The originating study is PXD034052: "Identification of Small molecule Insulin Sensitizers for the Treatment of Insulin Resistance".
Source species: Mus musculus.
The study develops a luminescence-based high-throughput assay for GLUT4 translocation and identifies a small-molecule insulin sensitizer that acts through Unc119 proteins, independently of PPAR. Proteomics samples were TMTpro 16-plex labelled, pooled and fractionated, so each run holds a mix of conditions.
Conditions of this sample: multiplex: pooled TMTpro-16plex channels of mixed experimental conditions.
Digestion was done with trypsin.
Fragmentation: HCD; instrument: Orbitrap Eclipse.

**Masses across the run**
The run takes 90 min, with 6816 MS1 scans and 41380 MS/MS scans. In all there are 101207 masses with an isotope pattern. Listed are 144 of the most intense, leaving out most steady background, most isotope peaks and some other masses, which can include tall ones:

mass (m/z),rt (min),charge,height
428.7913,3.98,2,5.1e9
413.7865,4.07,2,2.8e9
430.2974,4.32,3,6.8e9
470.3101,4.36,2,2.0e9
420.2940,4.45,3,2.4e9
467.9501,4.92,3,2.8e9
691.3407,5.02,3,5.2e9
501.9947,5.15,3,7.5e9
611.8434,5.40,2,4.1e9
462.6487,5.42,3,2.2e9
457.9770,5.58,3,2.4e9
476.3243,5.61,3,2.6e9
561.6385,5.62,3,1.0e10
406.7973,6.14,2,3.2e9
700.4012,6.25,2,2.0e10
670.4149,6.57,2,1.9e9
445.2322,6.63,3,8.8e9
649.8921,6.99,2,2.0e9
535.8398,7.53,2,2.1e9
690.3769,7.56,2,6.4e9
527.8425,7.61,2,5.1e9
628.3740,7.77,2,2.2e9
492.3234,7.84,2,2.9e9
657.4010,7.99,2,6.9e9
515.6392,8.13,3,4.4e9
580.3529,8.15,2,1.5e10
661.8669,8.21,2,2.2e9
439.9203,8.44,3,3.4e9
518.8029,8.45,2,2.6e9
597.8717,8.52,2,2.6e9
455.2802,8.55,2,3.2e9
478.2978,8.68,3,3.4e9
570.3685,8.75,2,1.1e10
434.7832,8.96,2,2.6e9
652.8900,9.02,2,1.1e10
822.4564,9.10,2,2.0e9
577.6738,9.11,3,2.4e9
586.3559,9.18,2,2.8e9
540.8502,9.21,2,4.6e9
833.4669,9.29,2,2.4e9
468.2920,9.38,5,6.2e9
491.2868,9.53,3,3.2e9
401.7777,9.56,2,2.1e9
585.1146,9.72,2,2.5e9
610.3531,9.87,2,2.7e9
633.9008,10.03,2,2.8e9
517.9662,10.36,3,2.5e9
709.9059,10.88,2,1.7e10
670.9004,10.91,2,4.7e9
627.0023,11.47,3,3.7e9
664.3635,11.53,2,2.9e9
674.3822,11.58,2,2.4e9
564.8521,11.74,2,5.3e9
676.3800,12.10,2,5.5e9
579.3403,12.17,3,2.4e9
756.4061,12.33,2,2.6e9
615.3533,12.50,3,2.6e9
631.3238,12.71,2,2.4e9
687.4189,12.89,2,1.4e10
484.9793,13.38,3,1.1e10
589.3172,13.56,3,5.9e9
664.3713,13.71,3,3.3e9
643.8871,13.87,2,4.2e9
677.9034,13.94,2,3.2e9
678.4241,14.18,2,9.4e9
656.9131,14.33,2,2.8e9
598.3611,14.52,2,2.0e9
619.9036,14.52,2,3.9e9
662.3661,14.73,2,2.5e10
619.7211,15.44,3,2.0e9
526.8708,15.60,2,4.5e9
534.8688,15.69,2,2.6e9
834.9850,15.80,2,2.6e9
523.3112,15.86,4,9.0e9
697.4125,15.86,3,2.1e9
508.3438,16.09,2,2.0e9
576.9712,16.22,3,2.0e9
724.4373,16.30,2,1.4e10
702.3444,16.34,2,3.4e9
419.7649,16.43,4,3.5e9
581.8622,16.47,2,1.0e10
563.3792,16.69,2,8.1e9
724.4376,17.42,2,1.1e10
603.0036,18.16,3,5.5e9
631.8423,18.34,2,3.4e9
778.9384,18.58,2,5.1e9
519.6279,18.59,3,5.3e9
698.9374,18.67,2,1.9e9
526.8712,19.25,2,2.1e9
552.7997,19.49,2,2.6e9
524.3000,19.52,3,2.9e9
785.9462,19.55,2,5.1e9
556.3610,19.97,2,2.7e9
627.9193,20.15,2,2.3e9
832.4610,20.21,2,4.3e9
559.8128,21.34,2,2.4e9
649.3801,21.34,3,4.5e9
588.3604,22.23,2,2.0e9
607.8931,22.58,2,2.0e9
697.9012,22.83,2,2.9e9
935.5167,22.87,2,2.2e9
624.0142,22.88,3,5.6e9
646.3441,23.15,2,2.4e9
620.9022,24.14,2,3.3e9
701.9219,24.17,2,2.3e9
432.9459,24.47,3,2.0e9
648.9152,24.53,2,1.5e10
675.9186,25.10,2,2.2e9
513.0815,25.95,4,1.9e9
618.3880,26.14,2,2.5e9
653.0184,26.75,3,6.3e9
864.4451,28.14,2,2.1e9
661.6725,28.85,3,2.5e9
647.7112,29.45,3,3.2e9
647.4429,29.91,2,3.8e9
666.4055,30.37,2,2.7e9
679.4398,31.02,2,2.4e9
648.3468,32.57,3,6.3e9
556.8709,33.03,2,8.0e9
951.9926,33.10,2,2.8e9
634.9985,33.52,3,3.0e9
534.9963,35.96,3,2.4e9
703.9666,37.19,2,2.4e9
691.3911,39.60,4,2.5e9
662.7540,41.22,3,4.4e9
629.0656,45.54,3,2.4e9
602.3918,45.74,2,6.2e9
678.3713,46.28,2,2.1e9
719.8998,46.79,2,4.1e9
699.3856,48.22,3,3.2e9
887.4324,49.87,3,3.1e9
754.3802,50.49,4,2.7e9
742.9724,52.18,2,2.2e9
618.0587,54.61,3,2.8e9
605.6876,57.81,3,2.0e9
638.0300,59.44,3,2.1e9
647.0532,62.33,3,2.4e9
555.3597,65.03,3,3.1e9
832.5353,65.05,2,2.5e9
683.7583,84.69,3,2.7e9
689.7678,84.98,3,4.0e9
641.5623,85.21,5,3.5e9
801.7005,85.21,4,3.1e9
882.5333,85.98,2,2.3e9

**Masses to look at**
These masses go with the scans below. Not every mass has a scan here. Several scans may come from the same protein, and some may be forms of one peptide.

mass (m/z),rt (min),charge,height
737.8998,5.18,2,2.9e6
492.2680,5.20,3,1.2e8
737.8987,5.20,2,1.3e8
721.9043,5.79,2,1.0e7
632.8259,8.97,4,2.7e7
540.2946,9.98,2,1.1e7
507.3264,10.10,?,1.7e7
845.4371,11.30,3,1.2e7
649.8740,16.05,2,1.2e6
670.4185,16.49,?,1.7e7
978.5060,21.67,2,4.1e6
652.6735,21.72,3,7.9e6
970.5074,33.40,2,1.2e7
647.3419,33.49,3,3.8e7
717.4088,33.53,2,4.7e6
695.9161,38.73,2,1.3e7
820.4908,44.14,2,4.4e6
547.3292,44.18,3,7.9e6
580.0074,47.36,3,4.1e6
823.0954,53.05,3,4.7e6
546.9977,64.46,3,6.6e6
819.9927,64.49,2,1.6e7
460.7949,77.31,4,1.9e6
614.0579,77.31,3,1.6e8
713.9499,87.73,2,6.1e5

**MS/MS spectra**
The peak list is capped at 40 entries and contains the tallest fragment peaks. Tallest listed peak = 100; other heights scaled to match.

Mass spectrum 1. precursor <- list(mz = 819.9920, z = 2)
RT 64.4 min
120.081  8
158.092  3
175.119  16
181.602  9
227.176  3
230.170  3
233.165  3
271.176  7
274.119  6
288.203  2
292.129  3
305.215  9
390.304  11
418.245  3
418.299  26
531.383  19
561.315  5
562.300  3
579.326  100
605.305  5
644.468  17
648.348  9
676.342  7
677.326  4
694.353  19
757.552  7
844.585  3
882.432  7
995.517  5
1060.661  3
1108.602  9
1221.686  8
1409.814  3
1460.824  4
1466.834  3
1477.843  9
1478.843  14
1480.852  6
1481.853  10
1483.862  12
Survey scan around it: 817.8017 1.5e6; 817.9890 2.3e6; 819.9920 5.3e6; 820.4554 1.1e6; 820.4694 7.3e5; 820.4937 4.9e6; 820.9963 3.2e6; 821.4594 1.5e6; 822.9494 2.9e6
Annotated peaks: y(1)+ 175.119, y(2)+ 288.203, y(5)+ 579.326, y(6)+ 694.353, y(8)+ 882.432, y(9)+ 995.517, y(10)+ 1108.602, y(11)+ 1221.686, b(1)+ 418.299, b(2)+ 531.383, b(3)+ 644.468, b(4)+ 757.552, b(5)+ 844.585, b(7)+ 1060.661, y(1)-NH3+ 158.092, y(2)-NH3+ 271.176, y(3)-NH3+ 418.245, y(5)-H2O+ 561.315, y(5)-NH3+ 562.300, y(6)-H2O+ 676.342, y(6)-NH3+ 677.326, a(1)+ 390.304, int. IL 227.176, int. GSF-H2O 274.119, int. GSF 292.129, immonium F 120.081, cleaved tag 305.215
Ranked matches:
1) [TMTpro]-LILISTN[Deamidated]GSFIR 0.99

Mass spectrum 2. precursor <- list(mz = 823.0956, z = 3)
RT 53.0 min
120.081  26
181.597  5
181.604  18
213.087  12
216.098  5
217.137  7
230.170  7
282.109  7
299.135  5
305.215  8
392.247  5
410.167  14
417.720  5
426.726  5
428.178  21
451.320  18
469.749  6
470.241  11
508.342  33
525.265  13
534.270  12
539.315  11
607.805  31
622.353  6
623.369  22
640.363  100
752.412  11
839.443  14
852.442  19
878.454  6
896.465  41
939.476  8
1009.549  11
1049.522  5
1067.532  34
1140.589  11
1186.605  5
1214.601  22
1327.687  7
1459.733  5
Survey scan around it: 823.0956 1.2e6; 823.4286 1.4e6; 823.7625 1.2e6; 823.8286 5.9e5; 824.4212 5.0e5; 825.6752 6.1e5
Annotated peaks: y(1)+ 451.320, y(2)+ 508.342, y(3)+ 623.369, y(4)+ 752.412, y(5)+ 839.443, y(6)+ 896.465, y(7)+ 1009.549, y(8)+ 1140.589, b(1)+ 392.247, b(2)+ 539.315, b(3)+ 640.363, b(5)+ 852.442, b(6)+ 939.476, b(7)+ 1067.532, b(8)+ 1214.601, b(9)+ 1327.687, y(6)-H2O+ 878.454, b(3)-H2O+ 622.353, b(7)-H2O+ 1049.522, a(8)+ 1186.605, int. PD 213.087, int. SQ 216.098, int. PDSQ 428.178, immonium F 120.081, cleaved tag 305.215
Ranked matches:
1) [TMTpro]-SFTPDSQFIMIGSEDGK[TMTpro] 0.99

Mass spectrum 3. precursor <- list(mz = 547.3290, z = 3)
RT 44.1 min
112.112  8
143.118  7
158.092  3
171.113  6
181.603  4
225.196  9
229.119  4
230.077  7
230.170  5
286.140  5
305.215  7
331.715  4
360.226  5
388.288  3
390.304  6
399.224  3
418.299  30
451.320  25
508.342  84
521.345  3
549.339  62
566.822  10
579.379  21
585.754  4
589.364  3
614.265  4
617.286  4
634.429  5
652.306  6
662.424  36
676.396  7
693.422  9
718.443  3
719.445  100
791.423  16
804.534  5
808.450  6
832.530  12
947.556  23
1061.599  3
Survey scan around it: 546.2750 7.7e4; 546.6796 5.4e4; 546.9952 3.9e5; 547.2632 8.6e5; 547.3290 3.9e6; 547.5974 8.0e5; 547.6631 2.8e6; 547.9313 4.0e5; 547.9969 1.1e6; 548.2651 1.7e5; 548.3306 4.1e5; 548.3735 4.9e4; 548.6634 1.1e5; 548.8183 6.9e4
Annotated peaks: y(1)+ 451.320, y(2)+ 508.342, y(3)+ 579.379, y(4)+ 693.422, y(5)+ 808.450, b(1)+ 418.299, b(2)+ 549.339, b(3)+ 662.424, b(4)+ 719.445, b(5)+ 832.530, b(6)+ 947.556, b(7)+ 1061.599, y(4)-NH3+ 676.396, y(5)-NH3+ 791.423, a(1)+ 390.304, a(2)+ 521.345, a(3)+ 634.429, a(5)+ 804.534, int. LG-CO 143.118, int. LG 171.113, int. LD 229.119, int. DN 230.077, int. GLD 286.140, int. LGLD 399.224, cleaved tag 305.215
Ranked matches:
1) [TMTpro]-LMLGLDNAGK[TMTpro] 0.99

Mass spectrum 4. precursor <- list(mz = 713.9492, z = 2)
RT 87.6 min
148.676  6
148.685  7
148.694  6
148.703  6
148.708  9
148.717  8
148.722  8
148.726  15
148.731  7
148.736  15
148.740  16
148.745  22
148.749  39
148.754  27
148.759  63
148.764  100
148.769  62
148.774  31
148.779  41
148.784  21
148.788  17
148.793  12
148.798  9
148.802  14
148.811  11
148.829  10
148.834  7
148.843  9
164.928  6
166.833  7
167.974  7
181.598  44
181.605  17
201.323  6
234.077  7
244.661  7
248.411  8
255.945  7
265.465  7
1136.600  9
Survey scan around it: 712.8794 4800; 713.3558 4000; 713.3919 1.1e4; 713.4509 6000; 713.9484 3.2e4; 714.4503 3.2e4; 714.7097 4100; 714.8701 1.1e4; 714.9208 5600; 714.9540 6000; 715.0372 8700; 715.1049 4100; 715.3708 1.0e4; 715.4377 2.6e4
Annotated peaks: -
Ranked matches: unassigned

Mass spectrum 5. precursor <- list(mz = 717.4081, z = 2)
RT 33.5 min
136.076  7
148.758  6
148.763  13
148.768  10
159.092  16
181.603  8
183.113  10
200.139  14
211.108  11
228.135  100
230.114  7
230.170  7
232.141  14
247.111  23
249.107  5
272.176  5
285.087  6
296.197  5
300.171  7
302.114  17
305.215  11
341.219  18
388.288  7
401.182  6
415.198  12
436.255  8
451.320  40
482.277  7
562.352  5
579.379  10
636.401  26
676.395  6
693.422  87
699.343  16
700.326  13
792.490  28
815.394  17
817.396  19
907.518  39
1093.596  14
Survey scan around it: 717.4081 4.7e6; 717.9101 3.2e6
Annotated peaks: y(1)+ 451.320, y(2)+ 579.379, y(3)+ 636.401, y(4)+ 693.422, y(5)+ 792.490, y(6)+ 907.518, y(7)+ 1093.596, b(2)+ 228.135, b(3)+ 341.219, y(2)-NH3+ 562.352, y(4)-NH3+ 676.395, b(2)-NH3+ 211.108, a(2)+ 200.139, int. IW-CO 272.176, int. IW 300.171, int. WD 302.114, int. WDV 401.182, int. IWD 415.198, immonium W 159.092, cleaved tag 305.215
Ranked matches:
1) LNIWDVGGQK[TMTpro] 0.99

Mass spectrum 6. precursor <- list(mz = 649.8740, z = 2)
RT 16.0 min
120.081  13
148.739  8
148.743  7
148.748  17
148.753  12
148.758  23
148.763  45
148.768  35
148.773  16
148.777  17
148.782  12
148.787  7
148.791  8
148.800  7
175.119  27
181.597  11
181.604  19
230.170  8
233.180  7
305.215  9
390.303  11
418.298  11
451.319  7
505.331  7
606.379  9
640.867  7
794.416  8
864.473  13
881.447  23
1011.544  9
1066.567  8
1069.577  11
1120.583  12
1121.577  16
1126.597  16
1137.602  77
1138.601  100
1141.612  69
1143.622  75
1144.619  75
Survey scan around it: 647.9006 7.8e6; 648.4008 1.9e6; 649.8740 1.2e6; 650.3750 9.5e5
Relative to scan 1, this peptide measures about 340.24 Da lighter. Recurring here: scan 1's b(1)+ and y(1)+. Shifted by that mass: scan 1's y(11)+ to 881.447 (y(8)+ here).
Annotated peaks: y(1)+ 175.119, y(7)+ 794.416, y(8)+ 881.447, b(1)+ 418.298, b(2)+ 505.331, b(3)+ 606.379, b(6)+ 864.473, b(7)+ 1011.544, a(1)+ 390.303, precursor-H2O++ 640.867, immonium F 120.081, cleaved tag 305.215
Ranked matches:
1) [TMTpro]-ISTNGSFIR 0.99

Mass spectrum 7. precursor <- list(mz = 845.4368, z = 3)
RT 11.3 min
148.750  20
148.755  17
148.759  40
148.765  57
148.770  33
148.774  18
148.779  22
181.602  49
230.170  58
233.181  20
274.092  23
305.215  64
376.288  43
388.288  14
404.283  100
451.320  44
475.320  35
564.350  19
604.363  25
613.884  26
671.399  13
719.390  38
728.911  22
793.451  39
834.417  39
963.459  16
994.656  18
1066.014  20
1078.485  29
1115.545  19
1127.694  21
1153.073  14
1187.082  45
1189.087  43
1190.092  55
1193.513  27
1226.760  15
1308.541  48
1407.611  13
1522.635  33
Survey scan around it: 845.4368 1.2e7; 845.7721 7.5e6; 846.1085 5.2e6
Annotated peaks: y(1)+ 451.320, y(4)+ 1127.694, y(4)++ 564.350, y(5)+ 1226.760, y(5)++ 613.884, y(6)++ 671.399, y(7)++ 728.911, y(13)++ 1066.014, b(1)+ 404.283, b(2)+ 475.320, b(3)+ 604.363, b(4)+ 719.390, b(5)+ 834.417, b(6)+ 963.459, b(7)+ 1078.485, b(8)+ 1193.513, b(9)+ 1308.541, b(10)+ 1407.611, b(11)+ 1522.635, y(3)-H2O+ 994.656, a(1)+ 376.288, cleaved tag 305.215
Ranked matches:
1) [TMTpro]-VAEDDEDDDVDT[Formyl]K[TMTpro]K[TMTpro] 0.90

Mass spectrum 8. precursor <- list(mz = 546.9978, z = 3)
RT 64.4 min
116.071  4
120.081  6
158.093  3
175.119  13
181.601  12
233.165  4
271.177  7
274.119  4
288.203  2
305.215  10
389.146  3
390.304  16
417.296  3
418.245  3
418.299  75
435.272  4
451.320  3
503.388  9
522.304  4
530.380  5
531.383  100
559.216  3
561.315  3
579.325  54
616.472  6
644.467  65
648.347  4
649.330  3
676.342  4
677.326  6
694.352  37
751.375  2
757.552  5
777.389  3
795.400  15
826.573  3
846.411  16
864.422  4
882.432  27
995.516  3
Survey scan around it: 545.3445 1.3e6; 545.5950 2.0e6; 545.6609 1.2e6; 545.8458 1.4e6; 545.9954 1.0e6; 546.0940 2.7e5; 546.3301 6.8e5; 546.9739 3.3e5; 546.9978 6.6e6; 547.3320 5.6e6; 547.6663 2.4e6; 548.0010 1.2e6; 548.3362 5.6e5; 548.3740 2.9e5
Same neutral mass as scan 1, at another charge and at about the same time. Shared peaks include that scan's b(3)+, b(4)+, y(1)+, y(2)+, y(5)+, y(6)+, y(8)+ and y(9)+.
Annotated peaks: y(1)+ 175.119, y(2)+ 288.203, y(3)+ 435.272, y(4)+ 522.304, y(5)+ 579.325, y(6)+ 694.352, y(7)+ 795.400, y(8)+ 882.432, y(9)+ 995.516, b(1)+ 418.299, b(2)+ 531.383, b(3)+ 644.467, b(4)+ 757.552, y(1)-NH3+ 158.093, y(2)-NH3+ 271.177, y(3)-NH3+ 418.245, y(5)-H2O+ 561.315, y(6)-H2O+ 676.342, y(6)-NH3+ 677.326, y(7)-H2O+ 777.389, y(8)-H2O+ 864.422, b(5)-H2O+ 826.573, a(1)+ 390.304, a(2)+ 503.388, a(3)+ 616.472, immonium F 120.081, cleaved tag 305.215
Ranked matches:
1) [TMTpro]-LILISTN[Deamidated]GSFIR 0.99

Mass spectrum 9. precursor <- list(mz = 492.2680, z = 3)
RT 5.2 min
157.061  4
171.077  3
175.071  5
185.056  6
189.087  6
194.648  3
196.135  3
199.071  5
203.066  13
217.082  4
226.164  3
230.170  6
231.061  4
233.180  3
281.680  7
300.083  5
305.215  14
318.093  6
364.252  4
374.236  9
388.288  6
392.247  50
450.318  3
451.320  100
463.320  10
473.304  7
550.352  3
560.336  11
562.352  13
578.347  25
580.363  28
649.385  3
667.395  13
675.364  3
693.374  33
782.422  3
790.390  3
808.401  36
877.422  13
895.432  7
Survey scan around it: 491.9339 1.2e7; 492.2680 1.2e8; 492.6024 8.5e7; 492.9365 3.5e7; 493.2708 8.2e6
Annotated peaks: y(1)+ 451.320, y(1)++ 226.164, y(2)+ 580.363, y(3)+ 667.395, y(4)+ 782.422, b(1)+ 392.247, b(3)+ 578.347, b(4)+ 693.374, b(5)+ 808.401, b(6)+ 895.432, y(2)-H2O+ 562.352, y(2)-H2O++ 281.680, y(3)-H2O+ 649.385, b(2)-H2O+ 473.304, b(3)-H2O+ 560.336, b(4)-H2O+ 675.364, b(5)-H2O+ 790.390, b(6)-H2O+ 877.422, a(1)+ 364.252, a(2)+ 463.320, a(3)+ 550.352, int. SD-CO 175.071, int. SD-H2O 185.056, int. SE-CO 189.087, int. SE-H2O 199.071, int. SD 203.066, int. SE 217.082, int. DD 231.061, int. SDD-H2O 300.083, int. SDD 318.093, cleaved tag 305.215
Ranked matches:
1) [TMTpro]-SVSDDSEK[TMTpro] 0.99

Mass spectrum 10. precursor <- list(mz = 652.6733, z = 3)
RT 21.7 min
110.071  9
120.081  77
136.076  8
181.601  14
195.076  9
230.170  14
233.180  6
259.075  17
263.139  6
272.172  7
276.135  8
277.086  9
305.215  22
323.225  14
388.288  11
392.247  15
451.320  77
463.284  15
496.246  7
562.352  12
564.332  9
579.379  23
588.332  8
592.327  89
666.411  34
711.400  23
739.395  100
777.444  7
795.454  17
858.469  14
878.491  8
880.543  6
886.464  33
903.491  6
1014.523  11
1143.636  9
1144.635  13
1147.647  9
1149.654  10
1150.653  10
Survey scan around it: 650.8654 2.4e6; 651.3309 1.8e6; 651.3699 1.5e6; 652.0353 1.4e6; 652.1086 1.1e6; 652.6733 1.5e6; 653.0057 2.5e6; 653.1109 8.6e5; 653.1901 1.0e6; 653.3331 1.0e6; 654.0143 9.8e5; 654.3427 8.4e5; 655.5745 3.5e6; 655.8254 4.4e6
Annotated peaks: y(1)+ 451.320, y(2)+ 579.379, y(3)+ 666.411, y(4)+ 795.454, b(1)+ 392.247, b(2)+ 463.284, b(3)+ 592.327, b(4)+ 739.395, b(5)+ 886.464, b(6)+ 1014.523, y(2)-NH3+ 562.352, y(4)-H2O+ 777.444, y(5)-CH4SO+ 878.491, a(3)+ 564.332, a(4)+ 711.400, a(5)+ 858.469, int. M[Oxidation]E-H2O 259.075, int. FQ 276.135, int. M[Oxidation]E 277.086, immonium F 120.081, cleaved tag 305.215
Ranked matches:
1) [TMTpro]-SAEFFQM[Oxidation]ESQK[TMTpro] 0.99

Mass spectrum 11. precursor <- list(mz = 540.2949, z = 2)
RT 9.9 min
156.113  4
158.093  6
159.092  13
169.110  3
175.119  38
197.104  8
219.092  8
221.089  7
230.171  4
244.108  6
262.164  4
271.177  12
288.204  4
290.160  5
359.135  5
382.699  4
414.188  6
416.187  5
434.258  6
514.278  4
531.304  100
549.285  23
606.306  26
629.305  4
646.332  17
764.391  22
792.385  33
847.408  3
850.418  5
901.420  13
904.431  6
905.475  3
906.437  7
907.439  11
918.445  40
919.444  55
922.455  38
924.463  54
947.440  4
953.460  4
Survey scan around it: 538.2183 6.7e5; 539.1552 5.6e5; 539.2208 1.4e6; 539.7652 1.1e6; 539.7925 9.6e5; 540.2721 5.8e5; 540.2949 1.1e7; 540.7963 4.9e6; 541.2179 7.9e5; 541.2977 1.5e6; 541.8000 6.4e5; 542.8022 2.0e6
Annotated peaks: -
Ranked matches: not identified

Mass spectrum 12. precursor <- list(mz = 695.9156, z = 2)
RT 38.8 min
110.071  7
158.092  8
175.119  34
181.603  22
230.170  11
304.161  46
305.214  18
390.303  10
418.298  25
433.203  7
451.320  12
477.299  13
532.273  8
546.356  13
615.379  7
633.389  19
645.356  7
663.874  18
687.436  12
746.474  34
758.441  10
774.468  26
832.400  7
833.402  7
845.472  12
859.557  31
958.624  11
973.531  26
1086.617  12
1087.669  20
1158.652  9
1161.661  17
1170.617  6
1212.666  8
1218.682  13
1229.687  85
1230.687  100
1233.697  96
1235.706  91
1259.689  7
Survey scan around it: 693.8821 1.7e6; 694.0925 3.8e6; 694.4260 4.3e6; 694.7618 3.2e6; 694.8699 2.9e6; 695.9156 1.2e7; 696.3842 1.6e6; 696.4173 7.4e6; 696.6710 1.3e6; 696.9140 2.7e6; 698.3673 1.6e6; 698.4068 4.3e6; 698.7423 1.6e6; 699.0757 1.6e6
Annotated peaks: y(1)+ 175.119, y(2)+ 304.161, y(3)+ 433.203, y(4)+ 532.273, y(5)+ 645.356, y(6)+ 758.441, y(7)+ 845.472, y(8)+ 973.531, b(1)+ 418.298, b(2)+ 546.356, b(3)+ 633.389, b(4)+ 746.474, b(5)+ 859.557, b(6)+ 958.624, b(7)+ 1087.669, y(1)-NH3+ 158.092, b(3)-H2O+ 615.379, a(1)+ 390.303, cleaved tag 305.214
Ranked matches:
1) [TMTpro]-LQSLLVEER 0.99

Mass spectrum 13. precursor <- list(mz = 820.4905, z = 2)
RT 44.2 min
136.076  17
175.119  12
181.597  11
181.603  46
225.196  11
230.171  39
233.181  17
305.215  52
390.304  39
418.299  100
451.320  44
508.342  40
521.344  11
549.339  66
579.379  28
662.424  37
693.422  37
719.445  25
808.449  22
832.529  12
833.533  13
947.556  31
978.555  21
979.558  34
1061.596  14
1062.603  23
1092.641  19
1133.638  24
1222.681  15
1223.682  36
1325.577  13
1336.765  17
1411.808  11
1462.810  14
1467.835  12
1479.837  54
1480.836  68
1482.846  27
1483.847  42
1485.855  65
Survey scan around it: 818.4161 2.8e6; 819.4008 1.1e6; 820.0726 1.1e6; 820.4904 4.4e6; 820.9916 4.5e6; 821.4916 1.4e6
Same neutral mass as scan 3, in a different charge state and at about the same time. Shared peaks include that scan's b(5)+, b(6)+, b(7)+, y(1)+, y(2)+, y(3)+, y(4)+ and y(5)+.
Annotated peaks: y(1)+ 451.320, y(2)+ 508.342, y(3)+ 579.379, y(4)+ 693.422, y(5)+ 808.449, y(7)+ 978.555, y(9)+ 1222.681, b(1)+ 418.299, b(2)+ 549.339, b(3)+ 662.424, b(4)+ 719.445, b(5)+ 832.529, b(6)+ 947.556, b(7)+ 1061.596, a(1)+ 390.304, a(2)+ 521.344, cleaved tag 305.215, b(5)+ isotope 833.533
Ranked matches:
1) [TMTpro]-LMLGLDNAGK[TMTpro] 0.99

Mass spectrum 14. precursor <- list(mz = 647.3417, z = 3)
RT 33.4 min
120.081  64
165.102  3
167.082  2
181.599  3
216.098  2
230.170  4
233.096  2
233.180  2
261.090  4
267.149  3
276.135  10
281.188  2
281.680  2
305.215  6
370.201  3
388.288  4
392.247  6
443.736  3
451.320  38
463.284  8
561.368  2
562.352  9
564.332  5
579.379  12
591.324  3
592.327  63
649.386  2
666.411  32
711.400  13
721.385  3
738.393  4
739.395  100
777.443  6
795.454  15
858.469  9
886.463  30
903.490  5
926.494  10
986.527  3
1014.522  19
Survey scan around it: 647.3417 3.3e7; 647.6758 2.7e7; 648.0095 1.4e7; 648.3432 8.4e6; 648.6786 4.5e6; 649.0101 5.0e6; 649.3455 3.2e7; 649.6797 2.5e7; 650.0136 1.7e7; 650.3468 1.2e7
Relative to scan 10, this peptide measures about 15.99 Da lighter. The peaks in common include scan 10's b(3)+, b(4)+, b(5)+, b(6)+, y(1)+, y(2)+, y(3)+ and y(4)+.
Annotated peaks: y(1)+ 451.320, y(2)+ 579.379, y(3)+ 666.411, y(4)+ 795.454, y(5)+ 926.494, b(1)+ 392.247, b(2)+ 463.284, b(3)+ 592.327, b(4)+ 739.395, b(5)+ 886.463, b(6)+ 1014.522, y(2)-H2O+ 561.368, y(2)-NH3+ 562.352, y(2)-NH3++ 281.680, y(3)-NH3+ 649.386, y(4)-H2O+ 777.443, b(4)-H2O+ 721.385, a(3)+ 564.332, a(4)+ 711.400, a(5)+ 858.469, a(6)+ 986.527, int. SQ 216.098, int. ME-CO 233.096, int. ME 261.090, int. FQ 276.135, immonium F 120.081, cleaved tag 305.215
Ranked matches:
1) [TMTpro]-SAEFFQMESQK[TMTpro] 0.99

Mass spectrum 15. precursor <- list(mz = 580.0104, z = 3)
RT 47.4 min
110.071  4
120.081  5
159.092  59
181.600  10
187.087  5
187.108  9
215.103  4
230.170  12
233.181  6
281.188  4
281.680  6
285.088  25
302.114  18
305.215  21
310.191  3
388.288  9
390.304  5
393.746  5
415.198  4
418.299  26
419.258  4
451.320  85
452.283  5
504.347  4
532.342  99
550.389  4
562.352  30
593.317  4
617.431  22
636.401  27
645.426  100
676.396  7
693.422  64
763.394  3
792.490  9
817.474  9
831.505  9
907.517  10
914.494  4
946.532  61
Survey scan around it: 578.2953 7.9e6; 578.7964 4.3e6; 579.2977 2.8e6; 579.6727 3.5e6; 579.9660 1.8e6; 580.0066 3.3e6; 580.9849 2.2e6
Compared with scan 5, this peptide measures about 304.21 Da heavier. Recurring here: that scan's y(1)+, y(3)+, y(4)+, y(5)+ and y(6)+. Shifted by that mass: that scan's b(2)+ to 532.342, b(3)+ to 645.426.
Annotated peaks: y(1)+ 451.320, y(3)+ 636.401, y(4)+ 693.422, y(5)+ 792.490, y(6)+ 907.517, b(1)+ 418.299, b(2)+ 532.342, b(3)+ 645.426, b(4)+ 831.505, b(5)+ 946.532, y(2)-NH3+ 562.352, y(2)-NH3++ 281.680, y(3)-NH3++ 310.191, y(4)-NH3+ 676.396, a(1)+ 390.304, a(2)+ 504.347, a(3)+ 617.431, int. DV-CO 187.108, int. DV 215.103, int. WD 302.114, int. IWD 415.198, immonium W 159.092, cleaved tag 305.215
Ranked matches:
1) [TMTpro]-LNIWDVGGQK[TMTpro] 0.99

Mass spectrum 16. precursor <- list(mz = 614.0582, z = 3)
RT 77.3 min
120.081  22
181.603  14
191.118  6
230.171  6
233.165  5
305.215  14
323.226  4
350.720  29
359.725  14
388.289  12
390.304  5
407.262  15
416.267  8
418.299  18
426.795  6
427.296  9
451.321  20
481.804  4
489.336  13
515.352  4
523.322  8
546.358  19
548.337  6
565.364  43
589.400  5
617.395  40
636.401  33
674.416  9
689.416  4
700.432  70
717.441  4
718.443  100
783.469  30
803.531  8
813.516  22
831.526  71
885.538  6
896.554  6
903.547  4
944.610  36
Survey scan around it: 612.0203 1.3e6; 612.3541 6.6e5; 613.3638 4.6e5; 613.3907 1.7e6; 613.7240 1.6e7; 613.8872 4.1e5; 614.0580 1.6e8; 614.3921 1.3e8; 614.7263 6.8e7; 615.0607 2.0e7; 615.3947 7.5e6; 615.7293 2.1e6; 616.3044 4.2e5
Annotated peaks: y(1)+ 451.321, y(2)+ 565.364, y(3)+ 636.401, y(4)+ 783.469, y(5)+ 896.554, b(1)+ 418.299, b(2)+ 489.336, b(3)+ 546.358, b(4)+ 617.395, b(5)+ 718.443, b(6)+ 831.526, b(7)+ 944.610, y(2)-NH3+ 548.337, b(5)-H2O+ 700.432, b(6)-H2O+ 813.516, a(1)+ 390.304, a(4)+ 589.400, a(6)+ 803.531, immonium F 120.081, cleaved tag 305.215
Ranked matches:
1) [TMTpro]-LAGATLLIFANK[TMTpro] 0.99

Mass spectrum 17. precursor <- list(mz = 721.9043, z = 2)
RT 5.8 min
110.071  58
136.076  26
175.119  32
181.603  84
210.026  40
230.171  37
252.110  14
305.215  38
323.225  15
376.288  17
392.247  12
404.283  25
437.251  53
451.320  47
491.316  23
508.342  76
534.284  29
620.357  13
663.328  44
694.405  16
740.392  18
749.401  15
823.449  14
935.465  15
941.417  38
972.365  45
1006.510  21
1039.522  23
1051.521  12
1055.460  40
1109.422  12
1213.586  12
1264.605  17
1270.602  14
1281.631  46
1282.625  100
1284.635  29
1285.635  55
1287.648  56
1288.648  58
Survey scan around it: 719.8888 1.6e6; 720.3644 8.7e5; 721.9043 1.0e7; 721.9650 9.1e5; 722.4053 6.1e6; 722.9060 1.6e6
Annotated peaks: y(1)+ 451.320, y(2)+ 508.342, y(4)+ 694.405, y(5)+ 823.449, y(7)+ 1039.522, b(1)+ 404.283, b(2)+ 491.316, b(3)+ 620.357, b(4)+ 749.401, b(6)+ 935.465, a(1)+ 376.288, cleaved tag 305.215
Ranked matches:
1) [TMTpro]-VSEEGEGK[TMTpro] 0.99

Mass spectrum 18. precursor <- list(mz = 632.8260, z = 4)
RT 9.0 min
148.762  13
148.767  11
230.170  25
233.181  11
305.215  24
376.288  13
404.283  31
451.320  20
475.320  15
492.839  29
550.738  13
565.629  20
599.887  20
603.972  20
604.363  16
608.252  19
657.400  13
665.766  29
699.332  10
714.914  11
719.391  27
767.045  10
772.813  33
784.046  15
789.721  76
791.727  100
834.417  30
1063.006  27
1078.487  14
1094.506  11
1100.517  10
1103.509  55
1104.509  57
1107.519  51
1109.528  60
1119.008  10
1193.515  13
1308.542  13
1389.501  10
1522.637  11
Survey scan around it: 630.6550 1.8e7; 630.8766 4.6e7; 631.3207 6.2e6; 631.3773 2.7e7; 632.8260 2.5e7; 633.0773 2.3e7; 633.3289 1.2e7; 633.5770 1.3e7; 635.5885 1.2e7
Compared with scan 7, the neutral mass is about 6.01 Da lighter. Shared peaks include that scan's b(1)+, b(2)+, b(3)+, b(4)+, b(5)+ and y(1)+. Moved by the same mass, divided by the ion's charge: that scan's y(13)++ to 1063.006.
Annotated peaks: y(1)+ 451.320, y(3)++ 492.839, y(5)++ 599.887, y(6)++ 657.400, y(7)++ 714.914, y(9)+++ 565.629, y(10)+++ 603.972, y(13)++ 1063.006, b(1)+ 404.283, b(2)+ 475.320, b(3)+ 604.363, b(4)+ 719.391, b(5)+ 834.417, a(1)+ 376.288, cleaved tag 305.215
Ranked matches:
1) [TMTpro]-VAEDDEDDDVDTK[TMTpro]K[TMTpro] and a sodium ion in place of a proton (+21.982 Da), position not fixed by the fragments 0.90

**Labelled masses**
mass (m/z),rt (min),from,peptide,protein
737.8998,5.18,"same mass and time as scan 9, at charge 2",[TMTpro]-SVSDDSEK[TMTpro],Cul3
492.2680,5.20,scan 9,[TMTpro]-SVSDDSEK[TMTpro],Cul3
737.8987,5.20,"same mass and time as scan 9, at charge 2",[TMTpro]-SVSDDSEK[TMTpro],Cul3
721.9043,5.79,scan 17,[TMTpro]-VSEEGEGK[TMTpro],Cul3
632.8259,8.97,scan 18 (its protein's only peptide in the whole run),[TMTpro]-VAEDDEDDDVDTK[TMTpro]K[TMTpro] with a sodium ion in place of a proton (+21.982 Da); the site is not settled,Ptma (rests on one peptide)
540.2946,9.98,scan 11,unknown,-
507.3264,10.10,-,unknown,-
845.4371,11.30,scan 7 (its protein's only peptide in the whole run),[TMTpro]-VAEDDEDDDVDT[Formyl]K[TMTpro]K[TMTpro],Ptma (rests on one peptide)
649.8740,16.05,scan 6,[TMTpro]-ISTNGSFIR,Wdr82
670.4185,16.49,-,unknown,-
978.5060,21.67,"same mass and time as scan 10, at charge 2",[TMTpro]-SAEFFQM[Oxidation]ESQK[TMTpro],Cul3
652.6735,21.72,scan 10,[TMTpro]-SAEFFQM[Oxidation]ESQK[TMTpro],Cul3
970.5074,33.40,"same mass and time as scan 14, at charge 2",[TMTpro]-SAEFFQMESQK[TMTpro],Cul3
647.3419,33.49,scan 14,[TMTpro]-SAEFFQMESQK[TMTpro],Cul3
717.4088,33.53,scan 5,LNIWDVGGQK[TMTpro],Arl2
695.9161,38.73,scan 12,[TMTpro]-LQSLLVEER,Arl2
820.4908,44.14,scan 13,[TMTpro]-LMLGLDNAGK[TMTpro],Arl2
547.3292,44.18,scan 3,[TMTpro]-LMLGLDNAGK[TMTpro],Arl2
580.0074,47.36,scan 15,[TMTpro]-LNIWDVGGQK[TMTpro],Arl2
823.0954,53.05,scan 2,[TMTpro]-SFTPDSQFIMIGSEDGK[TMTpro],Wdr82
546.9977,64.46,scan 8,[TMTpro]-LILISTN[Deamidated]GSFIR,Wdr82
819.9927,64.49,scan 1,[TMTpro]-LILISTN[Deamidated]GSFIR,Wdr82
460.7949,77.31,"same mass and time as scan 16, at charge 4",[TMTpro]-LAGATLLIFANK[TMTpro],Arl2
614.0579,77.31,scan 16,[TMTpro]-LAGATLLIFANK[TMTpro],Arl2
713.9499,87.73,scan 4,unknown,-

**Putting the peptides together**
- Scans 1, 2, 6 and 8: 3 peptides of WD repeat-containing protein 82 (Wdr82, Q8BFQ4). These scans cover residues 208-219 and 246-262 of its 313 residues.
- Scans 3, 5, 12, 13, 15 and 16: 4 peptides of ADP-ribosylation factor-like protein 2 (Arl2, Q9D0J4). These scans cover residues 20-29, 62-71 and 106-126 of its 184 residues.
- Scans 9, 10, 14 and 17: 3 peptides of Cullin-3 (Cul3, Q9JLV5). These scans cover residues 213-223, 329-336 and 445-452 of its 768 residues.